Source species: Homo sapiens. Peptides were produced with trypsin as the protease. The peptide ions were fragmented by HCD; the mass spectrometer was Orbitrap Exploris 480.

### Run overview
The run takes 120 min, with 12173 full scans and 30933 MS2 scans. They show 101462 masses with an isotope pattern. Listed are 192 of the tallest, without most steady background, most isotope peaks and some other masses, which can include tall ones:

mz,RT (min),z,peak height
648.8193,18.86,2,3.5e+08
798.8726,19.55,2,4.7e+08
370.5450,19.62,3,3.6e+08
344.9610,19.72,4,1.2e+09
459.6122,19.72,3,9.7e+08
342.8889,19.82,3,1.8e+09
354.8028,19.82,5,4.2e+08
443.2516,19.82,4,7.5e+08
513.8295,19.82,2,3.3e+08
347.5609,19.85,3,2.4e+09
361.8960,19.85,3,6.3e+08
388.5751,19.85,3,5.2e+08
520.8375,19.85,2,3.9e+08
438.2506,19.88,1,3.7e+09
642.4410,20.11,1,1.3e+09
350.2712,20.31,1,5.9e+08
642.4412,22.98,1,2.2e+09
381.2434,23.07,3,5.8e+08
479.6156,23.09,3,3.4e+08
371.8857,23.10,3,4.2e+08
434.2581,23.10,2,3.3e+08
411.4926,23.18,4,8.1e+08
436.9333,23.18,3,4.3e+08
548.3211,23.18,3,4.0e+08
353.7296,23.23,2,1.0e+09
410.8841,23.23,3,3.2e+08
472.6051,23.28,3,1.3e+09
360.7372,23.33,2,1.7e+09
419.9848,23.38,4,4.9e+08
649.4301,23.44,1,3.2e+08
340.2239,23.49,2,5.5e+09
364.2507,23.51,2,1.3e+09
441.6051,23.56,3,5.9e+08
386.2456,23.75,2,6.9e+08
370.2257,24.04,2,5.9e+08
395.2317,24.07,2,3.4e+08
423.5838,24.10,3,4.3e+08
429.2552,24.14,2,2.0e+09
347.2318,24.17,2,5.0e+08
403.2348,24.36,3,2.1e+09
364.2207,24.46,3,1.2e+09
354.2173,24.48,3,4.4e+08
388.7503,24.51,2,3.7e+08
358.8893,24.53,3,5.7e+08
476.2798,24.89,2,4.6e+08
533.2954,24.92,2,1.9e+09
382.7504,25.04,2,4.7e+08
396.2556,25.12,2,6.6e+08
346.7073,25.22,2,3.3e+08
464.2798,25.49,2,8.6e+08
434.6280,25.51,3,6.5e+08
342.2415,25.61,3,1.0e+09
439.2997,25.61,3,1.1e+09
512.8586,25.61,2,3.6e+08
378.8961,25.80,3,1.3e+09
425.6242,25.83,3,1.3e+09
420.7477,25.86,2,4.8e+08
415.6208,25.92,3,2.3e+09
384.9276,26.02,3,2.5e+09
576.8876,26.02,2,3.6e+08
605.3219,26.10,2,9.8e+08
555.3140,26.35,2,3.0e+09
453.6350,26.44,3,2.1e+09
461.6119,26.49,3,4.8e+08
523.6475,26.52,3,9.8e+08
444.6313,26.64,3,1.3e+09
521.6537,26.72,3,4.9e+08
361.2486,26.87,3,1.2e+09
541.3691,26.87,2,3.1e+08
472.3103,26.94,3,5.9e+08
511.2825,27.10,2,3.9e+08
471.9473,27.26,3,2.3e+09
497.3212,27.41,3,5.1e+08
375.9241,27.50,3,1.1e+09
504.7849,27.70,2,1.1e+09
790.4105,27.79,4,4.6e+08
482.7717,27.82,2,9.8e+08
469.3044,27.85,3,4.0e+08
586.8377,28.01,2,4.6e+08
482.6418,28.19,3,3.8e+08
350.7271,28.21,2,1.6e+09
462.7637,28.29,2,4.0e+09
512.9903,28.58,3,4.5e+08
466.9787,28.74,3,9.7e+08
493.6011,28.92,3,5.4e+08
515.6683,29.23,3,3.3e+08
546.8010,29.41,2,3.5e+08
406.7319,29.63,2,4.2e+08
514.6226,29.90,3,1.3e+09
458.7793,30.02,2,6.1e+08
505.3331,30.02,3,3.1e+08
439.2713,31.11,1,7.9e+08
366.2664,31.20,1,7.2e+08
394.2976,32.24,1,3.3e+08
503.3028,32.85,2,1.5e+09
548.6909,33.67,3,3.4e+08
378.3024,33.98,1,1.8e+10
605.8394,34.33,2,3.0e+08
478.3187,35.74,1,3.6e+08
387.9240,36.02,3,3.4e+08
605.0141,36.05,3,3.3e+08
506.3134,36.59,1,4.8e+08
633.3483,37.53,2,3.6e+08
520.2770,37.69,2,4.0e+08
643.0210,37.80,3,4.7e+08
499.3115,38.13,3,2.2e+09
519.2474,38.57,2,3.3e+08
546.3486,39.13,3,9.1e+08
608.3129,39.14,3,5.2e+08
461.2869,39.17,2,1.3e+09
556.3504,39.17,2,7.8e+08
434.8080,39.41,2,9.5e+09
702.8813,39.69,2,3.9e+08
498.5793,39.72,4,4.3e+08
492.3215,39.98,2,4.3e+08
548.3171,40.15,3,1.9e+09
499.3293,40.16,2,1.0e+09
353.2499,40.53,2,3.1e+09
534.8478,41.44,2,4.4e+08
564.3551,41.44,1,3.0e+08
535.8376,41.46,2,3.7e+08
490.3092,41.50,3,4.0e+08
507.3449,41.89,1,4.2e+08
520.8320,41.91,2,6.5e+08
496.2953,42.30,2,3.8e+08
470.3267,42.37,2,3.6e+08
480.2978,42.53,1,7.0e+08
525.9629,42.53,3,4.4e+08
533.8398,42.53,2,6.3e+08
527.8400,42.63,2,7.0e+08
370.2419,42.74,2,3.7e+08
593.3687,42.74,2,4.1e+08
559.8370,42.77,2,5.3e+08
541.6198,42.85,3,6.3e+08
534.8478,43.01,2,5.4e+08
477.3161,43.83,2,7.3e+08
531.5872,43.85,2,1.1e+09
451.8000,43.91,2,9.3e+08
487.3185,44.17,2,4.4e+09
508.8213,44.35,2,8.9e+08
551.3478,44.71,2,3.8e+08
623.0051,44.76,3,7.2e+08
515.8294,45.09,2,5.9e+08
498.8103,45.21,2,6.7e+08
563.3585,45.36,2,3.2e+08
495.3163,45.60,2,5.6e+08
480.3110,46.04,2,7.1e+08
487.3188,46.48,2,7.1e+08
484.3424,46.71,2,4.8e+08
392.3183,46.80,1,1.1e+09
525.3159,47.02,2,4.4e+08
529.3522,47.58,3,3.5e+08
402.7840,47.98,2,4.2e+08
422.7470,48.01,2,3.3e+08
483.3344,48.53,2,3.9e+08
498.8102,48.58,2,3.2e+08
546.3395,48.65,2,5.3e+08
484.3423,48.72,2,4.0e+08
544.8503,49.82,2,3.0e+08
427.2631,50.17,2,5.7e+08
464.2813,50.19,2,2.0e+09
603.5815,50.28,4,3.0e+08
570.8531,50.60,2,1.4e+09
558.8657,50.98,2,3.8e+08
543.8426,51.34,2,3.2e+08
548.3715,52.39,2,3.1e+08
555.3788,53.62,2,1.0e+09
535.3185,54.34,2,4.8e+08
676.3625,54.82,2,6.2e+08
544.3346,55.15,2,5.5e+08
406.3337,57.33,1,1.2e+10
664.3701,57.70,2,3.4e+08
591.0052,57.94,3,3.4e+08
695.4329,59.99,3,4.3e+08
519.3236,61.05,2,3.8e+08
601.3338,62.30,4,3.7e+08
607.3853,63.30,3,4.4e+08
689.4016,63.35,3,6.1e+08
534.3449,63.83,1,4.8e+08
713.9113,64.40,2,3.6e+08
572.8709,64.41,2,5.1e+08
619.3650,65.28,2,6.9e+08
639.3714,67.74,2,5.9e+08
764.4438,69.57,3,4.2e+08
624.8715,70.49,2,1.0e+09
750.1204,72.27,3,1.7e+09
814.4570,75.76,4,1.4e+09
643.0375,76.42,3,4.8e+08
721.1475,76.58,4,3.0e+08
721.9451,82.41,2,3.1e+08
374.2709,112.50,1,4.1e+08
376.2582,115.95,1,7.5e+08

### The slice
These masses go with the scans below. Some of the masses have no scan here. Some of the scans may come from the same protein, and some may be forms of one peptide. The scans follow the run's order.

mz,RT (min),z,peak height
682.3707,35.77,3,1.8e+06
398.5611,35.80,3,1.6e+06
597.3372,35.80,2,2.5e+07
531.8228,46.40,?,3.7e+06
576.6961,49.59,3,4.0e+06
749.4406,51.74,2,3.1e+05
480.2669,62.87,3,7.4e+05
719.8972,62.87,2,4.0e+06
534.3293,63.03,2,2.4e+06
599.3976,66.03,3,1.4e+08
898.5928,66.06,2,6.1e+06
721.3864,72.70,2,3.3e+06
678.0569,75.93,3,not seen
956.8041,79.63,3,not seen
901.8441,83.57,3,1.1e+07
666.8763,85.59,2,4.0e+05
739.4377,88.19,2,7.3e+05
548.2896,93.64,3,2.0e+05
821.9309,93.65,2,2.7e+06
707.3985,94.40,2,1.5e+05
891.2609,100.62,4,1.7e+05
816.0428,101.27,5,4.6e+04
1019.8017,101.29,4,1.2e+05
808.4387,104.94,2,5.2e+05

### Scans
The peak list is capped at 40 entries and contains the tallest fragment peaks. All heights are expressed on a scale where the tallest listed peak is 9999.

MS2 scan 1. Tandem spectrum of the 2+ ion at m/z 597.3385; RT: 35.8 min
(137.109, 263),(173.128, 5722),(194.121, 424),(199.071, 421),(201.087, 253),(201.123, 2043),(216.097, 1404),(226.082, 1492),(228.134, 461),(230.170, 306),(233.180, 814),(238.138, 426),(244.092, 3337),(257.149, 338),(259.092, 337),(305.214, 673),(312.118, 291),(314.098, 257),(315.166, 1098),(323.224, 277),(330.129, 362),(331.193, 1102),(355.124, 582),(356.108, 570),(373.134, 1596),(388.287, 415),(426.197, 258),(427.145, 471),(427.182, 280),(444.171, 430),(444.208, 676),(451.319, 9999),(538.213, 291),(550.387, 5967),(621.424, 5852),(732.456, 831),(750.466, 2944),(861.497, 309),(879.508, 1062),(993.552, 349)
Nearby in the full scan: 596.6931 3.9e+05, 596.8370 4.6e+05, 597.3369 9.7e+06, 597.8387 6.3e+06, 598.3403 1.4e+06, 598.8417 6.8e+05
Fragment annotation:
m/z 173.128: a(2)
m/z 201.087: EA internal
m/z 201.123: b(2)
m/z 216.097: NE-28 internal
m/z 226.082: NE-18 internal
m/z 228.134: LN internal
m/z 244.092: NE internal
m/z 259.092: EE internal
m/z 305.214: cleaved tag
m/z 312.118: EEA-18 internal
m/z 315.166: b(3)
m/z 330.129: EEA internal
m/z 355.124: NEE-18 internal
m/z 373.134: NEE internal
m/z 426.197: b(4)-18
m/z 427.182: b(4)-17
m/z 444.171: NEEA internal
m/z 444.208: b(4)
m/z 451.319: y(1)
m/z 550.387: y(2)
m/z 621.424: y(3)
m/z 732.456: y(4)-18
m/z 750.466: y(4)
m/z 861.497: y(5)-18
m/z 879.508: y(5)
m/z 993.552: y(6)
Best match: SLNEEAVK[TMTpro]
Posterior probability: 99%
Not ruled out: none found
Source protein: Alpha-2-macroglobulin (A2M, P01023)

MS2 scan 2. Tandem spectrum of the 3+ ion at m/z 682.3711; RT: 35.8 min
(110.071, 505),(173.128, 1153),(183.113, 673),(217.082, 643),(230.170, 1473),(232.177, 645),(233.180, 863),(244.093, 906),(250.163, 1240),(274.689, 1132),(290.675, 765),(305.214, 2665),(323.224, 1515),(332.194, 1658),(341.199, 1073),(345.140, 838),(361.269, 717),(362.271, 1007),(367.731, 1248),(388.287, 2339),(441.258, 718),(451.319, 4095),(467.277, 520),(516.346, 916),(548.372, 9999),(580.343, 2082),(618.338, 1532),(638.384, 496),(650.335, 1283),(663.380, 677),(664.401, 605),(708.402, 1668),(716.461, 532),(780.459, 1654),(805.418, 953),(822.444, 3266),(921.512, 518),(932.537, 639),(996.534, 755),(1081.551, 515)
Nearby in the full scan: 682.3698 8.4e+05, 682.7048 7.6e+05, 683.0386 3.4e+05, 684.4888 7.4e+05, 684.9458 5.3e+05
Fragment annotation:
m/z 217.082: TD internal
m/z 244.093: DQ internal
m/z 274.689: y(2)^2+
m/z 290.675: b(2)^2+
m/z 305.214: cleaved tag
m/z 332.194: b(3)-18^2+
m/z 341.199: b(3)^2+
m/z 345.140: TDQ internal
m/z 441.258: b(5)^2+
m/z 451.319: y(1)
m/z 516.346: b(2)-64
m/z 548.372: y(2)
m/z 580.343: b(2)
m/z 663.380: b(3)-18
m/z 708.402: y(3)
m/z 716.461: b(4)-64
m/z 780.459: b(4)
m/z 805.418: y(4)-17
m/z 822.444: y(4)
m/z 921.512: y(5)
m/z 932.537: b(6)-64
m/z 996.534: b(6)
Best match: K[TMTpro]M[Oxidation]TVTDQVNC[Carbamidomethyl]PK[TMTpro]
Posterior probability: 70%
Not ruled out: [TMTpro]-KM[Oxidation]TVTDQVNC[Carbamidomethyl]PK[TMTpro] (25%)
The doubt is over which residue is modified.
Source protein: Apolipoprotein D (APOD, P05090)

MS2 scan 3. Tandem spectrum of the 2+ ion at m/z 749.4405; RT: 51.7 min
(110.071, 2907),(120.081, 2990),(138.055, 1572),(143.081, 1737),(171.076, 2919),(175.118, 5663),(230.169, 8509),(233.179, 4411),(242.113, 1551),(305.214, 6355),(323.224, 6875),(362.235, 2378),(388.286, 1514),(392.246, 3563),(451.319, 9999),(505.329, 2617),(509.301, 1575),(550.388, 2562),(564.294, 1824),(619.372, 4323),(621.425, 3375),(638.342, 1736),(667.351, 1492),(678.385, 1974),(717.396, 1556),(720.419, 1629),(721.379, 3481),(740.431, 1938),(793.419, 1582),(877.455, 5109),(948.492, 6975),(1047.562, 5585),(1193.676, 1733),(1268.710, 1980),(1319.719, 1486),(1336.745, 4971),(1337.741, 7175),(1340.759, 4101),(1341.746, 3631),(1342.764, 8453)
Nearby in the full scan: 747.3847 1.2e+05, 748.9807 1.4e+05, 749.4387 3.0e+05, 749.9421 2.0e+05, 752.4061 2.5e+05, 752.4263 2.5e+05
Compared with scan 1, this peptide measures about 304.20 Da heavier. The peaks in common include scan 1's y(1), y(2) and y(3). Moved by the same mass: that scan's b(2) to 505.329, b(3) to 619.372.
Fragment annotation:
m/z 305.214: cleaved tag
m/z 392.246: b(1)
m/z 451.319: y(1)
m/z 505.329: b(2)
m/z 550.388: y(2)
m/z 619.372: b(3)
m/z 621.425: y(3)
m/z 740.431: p-18^2+
m/z 877.455: b(5)
m/z 948.492: b(6)
m/z 1047.562: b(7)
Best match: [TMTpro]-SLNEEAVK[TMTpro]
Posterior probability: 99%
Not ruled out: none found
Source protein: Alpha-2-macroglobulin (A2M, P01023)

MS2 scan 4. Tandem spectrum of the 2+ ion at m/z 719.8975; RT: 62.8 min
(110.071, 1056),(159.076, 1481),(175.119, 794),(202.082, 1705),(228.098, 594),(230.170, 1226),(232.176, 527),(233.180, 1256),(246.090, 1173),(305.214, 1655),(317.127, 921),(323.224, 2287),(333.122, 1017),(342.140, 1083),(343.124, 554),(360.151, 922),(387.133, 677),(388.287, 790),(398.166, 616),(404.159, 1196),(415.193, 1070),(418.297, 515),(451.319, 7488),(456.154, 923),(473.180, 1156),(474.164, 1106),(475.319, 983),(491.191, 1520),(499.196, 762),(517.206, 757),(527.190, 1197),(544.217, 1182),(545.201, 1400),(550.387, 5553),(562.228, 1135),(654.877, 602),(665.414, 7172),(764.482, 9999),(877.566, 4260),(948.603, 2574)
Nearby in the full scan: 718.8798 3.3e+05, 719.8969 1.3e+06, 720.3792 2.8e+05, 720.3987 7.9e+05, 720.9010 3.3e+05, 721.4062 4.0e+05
Fragment annotation:
m/z 159.076: b(2)
m/z 202.082: SN internal
m/z 228.098: b(3)-18
m/z 246.090: NM internal
m/z 305.214: cleaved tag
m/z 317.127: NMA internal
m/z 333.122: SNM internal
m/z 342.140: b(4)-18
m/z 343.124: b(4)-17
m/z 360.151: b(4)
m/z 404.159: ASNM internal
m/z 451.319: y(1)
m/z 473.180: b(5)-18
m/z 474.164: b(5)-17
m/z 491.191: b(5)
m/z 544.217: b(6)-18
m/z 545.201: b(6)-17
m/z 550.387: y(2)
m/z 562.228: b(6)
m/z 665.414: y(3)
m/z 764.482: y(4)
m/z 877.566: y(5)
m/z 948.603: y(6)
Best match: SASNMAIVDVK[TMTpro]
Posterior probability: 99%
Not ruled out: none found
Source protein: Alpha-2-macroglobulin (A2M, P01023)

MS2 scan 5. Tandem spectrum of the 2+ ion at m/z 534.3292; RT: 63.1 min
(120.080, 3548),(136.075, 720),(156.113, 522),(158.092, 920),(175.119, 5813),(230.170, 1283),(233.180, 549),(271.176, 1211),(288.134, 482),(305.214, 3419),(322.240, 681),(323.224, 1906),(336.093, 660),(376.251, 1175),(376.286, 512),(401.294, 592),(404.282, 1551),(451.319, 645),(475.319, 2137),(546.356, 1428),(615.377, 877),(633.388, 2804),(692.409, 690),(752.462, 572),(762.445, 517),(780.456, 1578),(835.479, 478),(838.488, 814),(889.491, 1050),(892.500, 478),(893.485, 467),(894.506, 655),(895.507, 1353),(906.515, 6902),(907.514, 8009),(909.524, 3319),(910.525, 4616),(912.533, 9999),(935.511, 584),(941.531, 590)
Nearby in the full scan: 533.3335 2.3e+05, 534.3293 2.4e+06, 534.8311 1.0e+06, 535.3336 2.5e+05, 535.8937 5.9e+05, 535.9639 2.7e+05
Fragment annotation:
m/z 120.080: imm(F)
m/z 158.092: y(1)-17
m/z 175.119: y(1)
m/z 271.176: y(2)-17
m/z 305.214: cleaved tag
m/z 376.251: b(1)
m/z 475.319: b(2)
m/z 546.356: b(3)
m/z 615.377: b(4)-18
m/z 633.388: b(4)
m/z 692.409: y(6)
m/z 752.462: a(5)
m/z 762.445: b(5)-18
m/z 780.456: b(5)
Best match: [TMTpro]-AVASFLR
Posterior probability: 99%
Not ruled out: none found
Source protein: Carboxypeptidase B2 (CPB2, Q96IY4)

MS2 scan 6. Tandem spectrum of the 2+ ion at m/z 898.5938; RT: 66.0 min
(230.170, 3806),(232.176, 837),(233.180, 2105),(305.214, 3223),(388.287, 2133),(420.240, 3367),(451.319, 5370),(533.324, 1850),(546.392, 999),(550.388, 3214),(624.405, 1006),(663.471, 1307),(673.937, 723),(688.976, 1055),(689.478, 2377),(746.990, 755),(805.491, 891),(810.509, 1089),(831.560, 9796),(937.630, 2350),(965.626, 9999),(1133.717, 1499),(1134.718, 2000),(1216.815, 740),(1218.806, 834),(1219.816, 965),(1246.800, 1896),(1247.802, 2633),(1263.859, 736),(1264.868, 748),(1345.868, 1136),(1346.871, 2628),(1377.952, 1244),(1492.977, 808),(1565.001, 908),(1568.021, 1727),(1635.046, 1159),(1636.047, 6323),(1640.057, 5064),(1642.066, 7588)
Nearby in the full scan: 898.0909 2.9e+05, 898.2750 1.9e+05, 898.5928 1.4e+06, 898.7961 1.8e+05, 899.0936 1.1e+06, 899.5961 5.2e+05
Fragment annotation:
m/z 305.214: cleaved tag
m/z 420.240: b(1)
m/z 451.319: y(1)
m/z 533.324: b(2)
m/z 546.392: LK[TMTpro] internal
m/z 550.388: y(2)
m/z 663.471: y(3)
m/z 688.976: y(7)^2+
m/z 831.560: y(5)
m/z 937.630: a(3)
m/z 965.626: b(3)
m/z 1133.717: b(5)
m/z 1134.718: b(5) iso1
m/z 1218.806: a(6)
m/z 1219.816: a(6) iso1
m/z 1246.800: b(6)
m/z 1247.802: b(6) iso1
m/z 1263.859: y(6)
m/z 1264.868: y(6) iso1
m/z 1345.868: b(7)
Best match: [TMTpro]-DLK[TMTpro]PAIVK[TMTpro]
Posterior probability: 99%
Not ruled out: none found
Source protein: Alpha-2-macroglobulin (A2M, P01023) (or a close relative)

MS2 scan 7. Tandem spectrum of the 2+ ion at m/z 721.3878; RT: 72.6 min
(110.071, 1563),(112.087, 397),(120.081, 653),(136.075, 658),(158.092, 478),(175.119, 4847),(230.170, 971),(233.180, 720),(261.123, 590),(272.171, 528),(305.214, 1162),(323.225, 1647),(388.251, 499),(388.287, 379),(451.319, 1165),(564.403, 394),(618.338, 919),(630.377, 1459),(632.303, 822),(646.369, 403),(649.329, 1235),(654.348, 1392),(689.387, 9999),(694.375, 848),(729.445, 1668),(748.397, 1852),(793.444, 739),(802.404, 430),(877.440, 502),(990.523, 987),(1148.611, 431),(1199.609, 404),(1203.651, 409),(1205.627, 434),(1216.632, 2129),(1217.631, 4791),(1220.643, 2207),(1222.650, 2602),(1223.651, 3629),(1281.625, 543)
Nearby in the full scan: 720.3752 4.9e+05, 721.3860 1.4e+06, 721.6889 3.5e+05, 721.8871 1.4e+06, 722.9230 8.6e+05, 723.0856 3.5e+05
Fragment annotation:
m/z 112.087: imm(R-17)
m/z 136.075: imm(Y)
m/z 158.092: y(1)-17
m/z 175.119: y(1)
m/z 305.214: cleaved tag
m/z 630.377: b(3)-64
m/z 632.303: y(5)-17
m/z 649.329: y(5)
m/z 689.387: p-64^2+
m/z 694.375: b(3)
m/z 729.445: b(4)-64
m/z 748.397: y(6)
m/z 793.444: b(4)
m/z 877.440: y(7)
m/z 990.523: y(8)
m/z 1203.651: b(8)-64
Best match: [TMTpro]-M[Oxidation]LEVPYVDR
Posterior probability: 99%
Not ruled out: none found
Source protein: Coagulation factor X (F10, P00742)

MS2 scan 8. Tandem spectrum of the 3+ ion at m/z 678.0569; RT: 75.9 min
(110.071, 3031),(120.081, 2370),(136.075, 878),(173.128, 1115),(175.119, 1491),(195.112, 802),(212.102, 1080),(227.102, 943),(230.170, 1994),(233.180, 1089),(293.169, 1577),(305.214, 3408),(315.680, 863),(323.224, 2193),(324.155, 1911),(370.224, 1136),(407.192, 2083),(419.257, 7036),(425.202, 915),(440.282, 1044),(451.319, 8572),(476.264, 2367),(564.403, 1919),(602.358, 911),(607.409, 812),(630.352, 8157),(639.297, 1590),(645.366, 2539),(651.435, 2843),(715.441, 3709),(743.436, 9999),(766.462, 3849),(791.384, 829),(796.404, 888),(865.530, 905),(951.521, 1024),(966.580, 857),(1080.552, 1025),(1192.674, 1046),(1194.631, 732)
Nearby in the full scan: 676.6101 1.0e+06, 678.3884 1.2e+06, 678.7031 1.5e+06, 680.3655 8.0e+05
Fragment annotation:
m/z 195.112: PP internal
m/z 212.102: PN internal
m/z 227.102: PE internal
m/z 305.214: cleaved tag
m/z 324.155: PPE internal
m/z 419.257: b(1)
m/z 425.202: PPET internal
m/z 451.319: y(1)
m/z 564.403: y(2)
m/z 602.358: a(3)
m/z 630.352: b(3)
m/z 639.297: PPETVD internal
m/z 645.366: y(9)^2+
m/z 651.435: y(3)
m/z 715.441: a(4)
m/z 743.436: b(4)
m/z 766.462: y(4)
m/z 865.530: y(5)
m/z 966.580: y(6)
m/z 1192.674: y(8)
Best match: [TMTpro]-NPNLPPETVDSLK[TMTpro]
Posterior probability: 99%
Not ruled out: none found
Source protein: Apolipoprotein D (APOD, P05090)

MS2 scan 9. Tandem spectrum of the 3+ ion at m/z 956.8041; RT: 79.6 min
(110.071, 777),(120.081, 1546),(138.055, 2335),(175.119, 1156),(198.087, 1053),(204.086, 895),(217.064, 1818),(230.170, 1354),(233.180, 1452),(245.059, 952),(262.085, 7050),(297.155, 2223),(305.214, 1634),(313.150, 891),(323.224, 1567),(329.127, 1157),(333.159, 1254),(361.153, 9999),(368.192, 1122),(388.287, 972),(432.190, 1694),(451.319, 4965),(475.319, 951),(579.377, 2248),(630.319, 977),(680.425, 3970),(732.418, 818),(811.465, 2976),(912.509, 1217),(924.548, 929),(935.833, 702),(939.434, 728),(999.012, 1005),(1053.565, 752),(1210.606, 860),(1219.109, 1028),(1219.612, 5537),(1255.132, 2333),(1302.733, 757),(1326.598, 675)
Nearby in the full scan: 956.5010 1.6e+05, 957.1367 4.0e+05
Fragment annotation:
m/z 198.087: b(2)-64
m/z 245.059: b(2)-17
m/z 262.085: b(2)
m/z 297.155: b(3)-64
m/z 305.214: cleaved tag
m/z 329.127: PAC[Carbamidomethyl] internal
m/z 333.159: a(3)
m/z 361.153: b(3)
m/z 368.192: b(4)-64
m/z 432.190: b(4)
m/z 451.319: y(1)
m/z 579.377: y(2)
m/z 680.425: y(3)
m/z 811.465: y(4)
m/z 924.548: y(5)
m/z 1210.606: y(18)-17^2+
m/z 1219.109: y(18)^2+
Best match: M[Oxidation]NVAPAC[Carbamidomethyl]LPERDWAESTLMTQK[TMTpro]
Posterior probability: 90%
Not ruled out: none found
Source protein: Coagulation factor X (F10, P00742)

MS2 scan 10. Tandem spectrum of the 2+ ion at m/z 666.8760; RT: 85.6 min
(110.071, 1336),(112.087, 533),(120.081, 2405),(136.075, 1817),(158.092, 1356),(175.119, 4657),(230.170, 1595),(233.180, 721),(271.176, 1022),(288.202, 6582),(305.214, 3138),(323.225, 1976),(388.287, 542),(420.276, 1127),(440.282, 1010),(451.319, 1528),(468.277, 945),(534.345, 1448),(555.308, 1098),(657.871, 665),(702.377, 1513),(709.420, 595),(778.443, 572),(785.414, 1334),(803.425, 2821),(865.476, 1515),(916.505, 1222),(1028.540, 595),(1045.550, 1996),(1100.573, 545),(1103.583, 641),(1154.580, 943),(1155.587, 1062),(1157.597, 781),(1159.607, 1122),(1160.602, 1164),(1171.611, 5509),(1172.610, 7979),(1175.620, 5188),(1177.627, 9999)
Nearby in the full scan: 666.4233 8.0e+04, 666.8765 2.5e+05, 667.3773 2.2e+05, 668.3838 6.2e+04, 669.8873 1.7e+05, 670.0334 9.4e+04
Fragment annotation:
m/z 112.087: imm(R-17)
m/z 120.081: imm(F)
m/z 136.075: imm(Y)
m/z 158.092: y(1)-17
m/z 175.119: y(1)
m/z 271.176: y(2)-17
m/z 288.202: y(2)
m/z 305.214: cleaved tag
m/z 440.282: a(1)
m/z 468.277: b(1)
m/z 555.308: b(2)
m/z 657.871: p-18^2+
m/z 702.377: b(3)
m/z 778.443: y(6)
m/z 785.414: b(4)-18
m/z 803.425: b(4)
m/z 865.476: y(7)
m/z 916.505: b(5)
m/z 1045.550: b(6)
Best match: [TMTpro]-YSFTIELR
Posterior probability: 99%
Not ruled out: none found
Source protein: Carboxypeptidase B2 (CPB2, Q96IY4)

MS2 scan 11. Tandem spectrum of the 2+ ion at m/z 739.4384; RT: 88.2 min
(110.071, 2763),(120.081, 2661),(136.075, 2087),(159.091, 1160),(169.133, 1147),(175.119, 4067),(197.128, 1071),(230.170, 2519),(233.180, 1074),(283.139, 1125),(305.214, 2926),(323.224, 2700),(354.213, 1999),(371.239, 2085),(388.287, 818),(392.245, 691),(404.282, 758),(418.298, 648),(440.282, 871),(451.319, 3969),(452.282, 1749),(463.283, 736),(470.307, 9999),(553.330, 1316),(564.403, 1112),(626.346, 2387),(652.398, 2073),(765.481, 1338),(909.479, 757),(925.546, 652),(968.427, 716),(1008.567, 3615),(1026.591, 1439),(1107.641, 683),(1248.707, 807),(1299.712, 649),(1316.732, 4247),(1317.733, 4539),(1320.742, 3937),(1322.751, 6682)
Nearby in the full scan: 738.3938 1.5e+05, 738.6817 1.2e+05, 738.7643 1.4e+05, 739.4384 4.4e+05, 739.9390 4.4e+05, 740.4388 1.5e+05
Fragment annotation:
m/z 120.081: imm(F)
m/z 175.119: y(1)
m/z 305.214: cleaved tag
m/z 354.213: y(3)-17
m/z 371.239: y(3)
m/z 452.282: b(1)
m/z 470.307: y(4)
m/z 553.330: b(2)
m/z 652.398: b(3)
m/z 765.481: b(4)
m/z 925.546: y(8)
m/z 1008.567: b(6)
m/z 1026.591: y(9)
m/z 1107.641: b(7)
Best match: [TMTpro]-FTVLQDVPVR
Posterior probability: 99%
Not ruled out: none found
Source protein: Alpha-2-macroglobulin (A2M, P01023)

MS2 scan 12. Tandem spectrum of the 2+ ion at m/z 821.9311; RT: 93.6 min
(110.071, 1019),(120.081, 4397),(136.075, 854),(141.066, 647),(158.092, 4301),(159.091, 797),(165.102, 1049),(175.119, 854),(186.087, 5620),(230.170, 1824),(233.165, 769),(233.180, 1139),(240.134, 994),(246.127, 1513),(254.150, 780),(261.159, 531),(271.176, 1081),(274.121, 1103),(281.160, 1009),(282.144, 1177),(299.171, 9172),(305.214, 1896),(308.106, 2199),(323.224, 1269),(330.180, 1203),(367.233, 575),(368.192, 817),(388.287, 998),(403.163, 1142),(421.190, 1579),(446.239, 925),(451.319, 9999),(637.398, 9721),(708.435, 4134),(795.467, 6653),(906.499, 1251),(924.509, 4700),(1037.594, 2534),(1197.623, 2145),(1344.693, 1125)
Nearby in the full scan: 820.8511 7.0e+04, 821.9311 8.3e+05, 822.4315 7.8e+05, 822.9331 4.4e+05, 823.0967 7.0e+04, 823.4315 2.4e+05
Fragment annotation:
m/z 120.081: imm(F)
m/z 158.092: a(2)
m/z 159.091: imm(W)
m/z 186.087: b(2)
m/z 233.165: LF-28 internal
m/z 246.127: C[Carbamidomethyl]L-28 internal
m/z 261.159: LF internal
m/z 271.176: a(3)
m/z 274.121: C[Carbamidomethyl]L internal
m/z 281.160: b(3)-18
m/z 282.144: b(3)-17
m/z 299.171: b(3)
m/z 305.214: cleaved tag
m/z 308.106: FC[Carbamidomethyl] internal
m/z 403.163: C[Carbamidomethyl]LE internal
m/z 421.190: LFC[Carbamidomethyl] internal
m/z 446.239: b(4)
m/z 451.319: y(1)
m/z 637.398: y(2)
m/z 708.435: y(3)
m/z 795.467: y(4)
m/z 906.499: y(5)-18
m/z 924.509: y(5)
m/z 1037.594: y(6)
m/z 1197.623: y(7)
m/z 1344.693: y(8)
Best match: NALFC[Carbamidomethyl]LESAWK[TMTpro]
Posterior probability: 99%
Not ruled out: none found
Source protein: Alpha-2-macroglobulin (A2M, P01023)

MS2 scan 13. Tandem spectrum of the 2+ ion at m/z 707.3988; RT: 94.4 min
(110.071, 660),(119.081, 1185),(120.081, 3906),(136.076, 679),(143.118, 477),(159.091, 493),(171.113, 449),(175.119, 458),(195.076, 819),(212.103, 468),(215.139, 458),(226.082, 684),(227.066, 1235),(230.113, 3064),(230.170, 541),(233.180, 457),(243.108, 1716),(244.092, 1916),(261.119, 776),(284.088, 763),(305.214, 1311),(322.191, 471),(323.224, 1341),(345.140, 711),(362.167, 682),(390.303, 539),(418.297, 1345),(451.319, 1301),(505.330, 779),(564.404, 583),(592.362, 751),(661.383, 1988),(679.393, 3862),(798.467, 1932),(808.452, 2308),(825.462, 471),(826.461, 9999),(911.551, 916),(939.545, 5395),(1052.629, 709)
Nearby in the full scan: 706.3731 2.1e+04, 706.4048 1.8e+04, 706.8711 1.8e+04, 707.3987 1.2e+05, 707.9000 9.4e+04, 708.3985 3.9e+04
Fragment annotation:
m/z 120.081: imm(F)
m/z 212.103: TQ-18 internal
m/z 215.139: IT internal
m/z 230.113: TQ internal
m/z 243.108: y(2)-18
m/z 244.092: y(2)-17
m/z 261.119: y(2)
m/z 305.214: cleaved tag
m/z 345.140: y(3)-17
m/z 362.167: y(3)
m/z 390.303: a(1)
m/z 418.297: b(1)
m/z 505.330: b(2)
m/z 592.362: b(3)
m/z 661.383: b(4)-18
m/z 679.393: b(4)
m/z 798.467: a(5)
m/z 808.452: b(5)-18
m/z 826.461: b(5)
m/z 911.551: a(6)
m/z 939.545: b(6)
m/z 1052.629: b(7)
Best match: [TMTpro]-LSSSFIITQN
Posterior probability: 99%
Not ruled out: none found
Source protein: Coagulation factor X (F10, P00742)

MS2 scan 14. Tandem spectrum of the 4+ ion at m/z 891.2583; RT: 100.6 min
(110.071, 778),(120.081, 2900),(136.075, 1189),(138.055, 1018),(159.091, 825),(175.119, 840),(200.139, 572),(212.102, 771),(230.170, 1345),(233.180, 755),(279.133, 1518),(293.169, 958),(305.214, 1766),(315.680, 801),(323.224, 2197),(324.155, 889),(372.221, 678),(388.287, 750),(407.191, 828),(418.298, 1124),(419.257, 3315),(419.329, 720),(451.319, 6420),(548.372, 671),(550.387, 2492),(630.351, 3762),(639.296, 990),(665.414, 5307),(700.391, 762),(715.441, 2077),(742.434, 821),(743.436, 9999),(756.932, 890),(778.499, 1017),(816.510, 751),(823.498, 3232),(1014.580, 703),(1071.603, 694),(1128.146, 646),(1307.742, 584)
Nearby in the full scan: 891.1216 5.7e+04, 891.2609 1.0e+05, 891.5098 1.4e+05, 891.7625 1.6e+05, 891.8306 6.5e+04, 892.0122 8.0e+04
Fragment annotation: no ion series assigned
Best match: no confident match

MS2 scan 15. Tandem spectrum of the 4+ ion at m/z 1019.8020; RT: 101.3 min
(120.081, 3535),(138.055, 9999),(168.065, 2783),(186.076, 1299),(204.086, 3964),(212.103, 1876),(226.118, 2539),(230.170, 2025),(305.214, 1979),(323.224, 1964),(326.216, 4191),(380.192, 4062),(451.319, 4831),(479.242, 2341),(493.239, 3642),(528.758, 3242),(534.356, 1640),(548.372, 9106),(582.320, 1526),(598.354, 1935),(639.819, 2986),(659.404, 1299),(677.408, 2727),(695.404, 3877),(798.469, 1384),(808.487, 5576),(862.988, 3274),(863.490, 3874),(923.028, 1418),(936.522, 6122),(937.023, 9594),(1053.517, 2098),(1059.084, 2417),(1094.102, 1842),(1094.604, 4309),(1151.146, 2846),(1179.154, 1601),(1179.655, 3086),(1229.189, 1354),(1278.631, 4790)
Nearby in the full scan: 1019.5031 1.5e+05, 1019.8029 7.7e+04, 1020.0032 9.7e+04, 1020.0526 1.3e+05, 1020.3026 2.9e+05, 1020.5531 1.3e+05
Fragment annotation:
m/z 120.081: imm(F)
m/z 226.118: PQ internal
m/z 305.214: cleaved tag
m/z 451.319: y(1)
m/z 548.372: y(2)
m/z 582.320: b(2)
m/z 639.819: y(8)^2+
m/z 659.404: y(3)-18
m/z 677.408: y(3)
m/z 695.404: b(3)
m/z 798.469: b(8)^2+
m/z 808.487: b(4)
m/z 862.988: b(9)^2+
m/z 863.490: b(9)^2+ iso1
m/z 936.522: b(10)^2+
m/z 937.023: b(10)^2+ iso1
m/z 1053.517: y(6)
m/z 1094.102: b(13)^2+
m/z 1094.604: b(13)^2+ iso1
m/z 1179.154: b(15)^2+
m/z 1179.655: b(15)^2+ iso1
m/z 1278.631: y(8)
Best match: [TMTpro]-YNILPEK[TMTpro]EEFPFALGVQTLPQTC[Carbamidomethyl]DEPK[TMTpro]
Posterior probability: 99%
Not ruled out: none found
Source protein: Alpha-2-macroglobulin (A2M, P01023)

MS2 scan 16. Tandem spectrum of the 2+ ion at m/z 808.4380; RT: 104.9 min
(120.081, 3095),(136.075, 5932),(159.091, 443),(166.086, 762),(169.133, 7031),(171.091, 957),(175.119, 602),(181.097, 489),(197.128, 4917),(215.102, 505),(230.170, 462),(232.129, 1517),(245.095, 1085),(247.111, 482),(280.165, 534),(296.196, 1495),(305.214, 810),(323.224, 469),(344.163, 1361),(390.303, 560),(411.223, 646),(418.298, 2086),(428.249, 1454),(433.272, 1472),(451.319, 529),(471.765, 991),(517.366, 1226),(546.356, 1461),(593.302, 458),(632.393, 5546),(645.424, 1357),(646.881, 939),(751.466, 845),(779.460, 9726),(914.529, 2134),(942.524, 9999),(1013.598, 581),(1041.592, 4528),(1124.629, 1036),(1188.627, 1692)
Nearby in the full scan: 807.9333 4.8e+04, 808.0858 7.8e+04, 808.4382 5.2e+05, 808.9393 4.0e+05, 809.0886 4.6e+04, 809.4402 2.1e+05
Fragment annotation:
m/z 120.081: imm(F)
m/z 136.075: imm(Y)
m/z 169.133: PV-28 internal
m/z 197.128: PV internal
m/z 215.102: y(2)-17
m/z 232.129: y(2)
m/z 245.095: M[Oxidation]P internal
m/z 247.111: VM[Oxidation] internal
m/z 296.196: PVV internal
m/z 305.214: cleaved tag
m/z 344.163: VM[Oxidation]P internal
m/z 390.303: a(1)
m/z 411.223: y(4)-17
m/z 418.298: b(1)
m/z 428.249: y(4)
m/z 517.366: b(2)
m/z 632.393: b(3)
m/z 751.466: a(4)
m/z 779.460: b(4)
m/z 914.529: a(5)
m/z 942.524: b(5)
m/z 1013.598: a(6)
m/z 1041.592: b(6)
m/z 1124.629: b(7)-64
m/z 1188.627: b(7)
Best match: [TMTpro]-LVDFYVM[Oxidation]PVVN
Posterior probability: 99%
Not ruled out: none found
Source protein: Carboxypeptidase B2 (CPB2, Q96IY4)

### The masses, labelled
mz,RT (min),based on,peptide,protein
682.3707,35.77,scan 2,K[TMTpro]M[Oxidation]TVTDQVNC[Carbamidomethyl]PK[TMTpro] (site uncertain),APOD
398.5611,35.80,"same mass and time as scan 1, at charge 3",SLNEEAVK[TMTpro],A2M
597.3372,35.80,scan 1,SLNEEAVK[TMTpro],A2M
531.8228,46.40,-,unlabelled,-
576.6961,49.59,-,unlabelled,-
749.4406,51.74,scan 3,[TMTpro]-SLNEEAVK[TMTpro],A2M
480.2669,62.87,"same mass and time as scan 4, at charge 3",SASNMAIVDVK[TMTpro],A2M
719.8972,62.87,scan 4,SASNMAIVDVK[TMTpro],A2M
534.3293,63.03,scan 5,[TMTpro]-AVASFLR,CPB2
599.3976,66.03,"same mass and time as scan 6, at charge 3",[TMTpro]-DLK[TMTpro]PAIVK[TMTpro],A2M (or a close relative)
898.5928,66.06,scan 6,[TMTpro]-DLK[TMTpro]PAIVK[TMTpro],A2M (or a close relative)
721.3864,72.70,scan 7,[TMTpro]-M[Oxidation]LEVPYVDR,F10
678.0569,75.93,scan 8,[TMTpro]-NPNLPPETVDSLK[TMTpro],APOD
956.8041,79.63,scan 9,M[Oxidation]NVAPAC[Carbamidomethyl]LPERDWAESTLMTQK[TMTpro],F10
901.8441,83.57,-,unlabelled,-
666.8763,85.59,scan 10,[TMTpro]-YSFTIELR,CPB2
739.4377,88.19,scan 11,[TMTpro]-FTVLQDVPVR,A2M
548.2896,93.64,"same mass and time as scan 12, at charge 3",NALFC[Carbamidomethyl]LESAWK[TMTpro],A2M
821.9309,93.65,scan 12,NALFC[Carbamidomethyl]LESAWK[TMTpro],A2M
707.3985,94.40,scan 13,[TMTpro]-LSSSFIITQN,F10
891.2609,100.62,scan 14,unlabelled,-
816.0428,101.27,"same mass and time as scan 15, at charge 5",[TMTpro]-YNILPEK[TMTpro]EEFPFALGVQTLPQTC[Carbamidomethyl]DEPK[TMTpro],A2M
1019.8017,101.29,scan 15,[TMTpro]-YNILPEK[TMTpro]EEFPFALGVQTLPQTC[Carbamidomethyl]DEPK[TMTpro],A2M
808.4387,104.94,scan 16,[TMTpro]-LVDFYVM[Oxidation]PVVN,CPB2

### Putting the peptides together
- Scans 1, 3, 4, 6, 11, 12 and 15: 6 peptides of Alpha-2-macroglobulin (A2M, P01023). These scans cover residues 1123-1133, 1169-1176, 1330-1356, 1374-1384 and 1431-1448 of its 1474 residues. 1 of the peptides could also come from a close relative.
- Scans 2 and 8: 2 peptides of Apolipoprotein D (APOD, P05090). These scans cover residues 152-164 and 176-187 of its 189 residues.
- Scans 5, 10 and 16: 3 peptides of Carboxypeptidase B2 (CPB2, Q96IY4). These scans cover residues 214-224, 291-297 and 380-387 of its 423 residues.
- Scans 7, 9 and 13: 3 peptides of Coagulation factor X (F10, P00742). These scans cover residues 336-357, 379-387 and 392-401 of its 488 residues.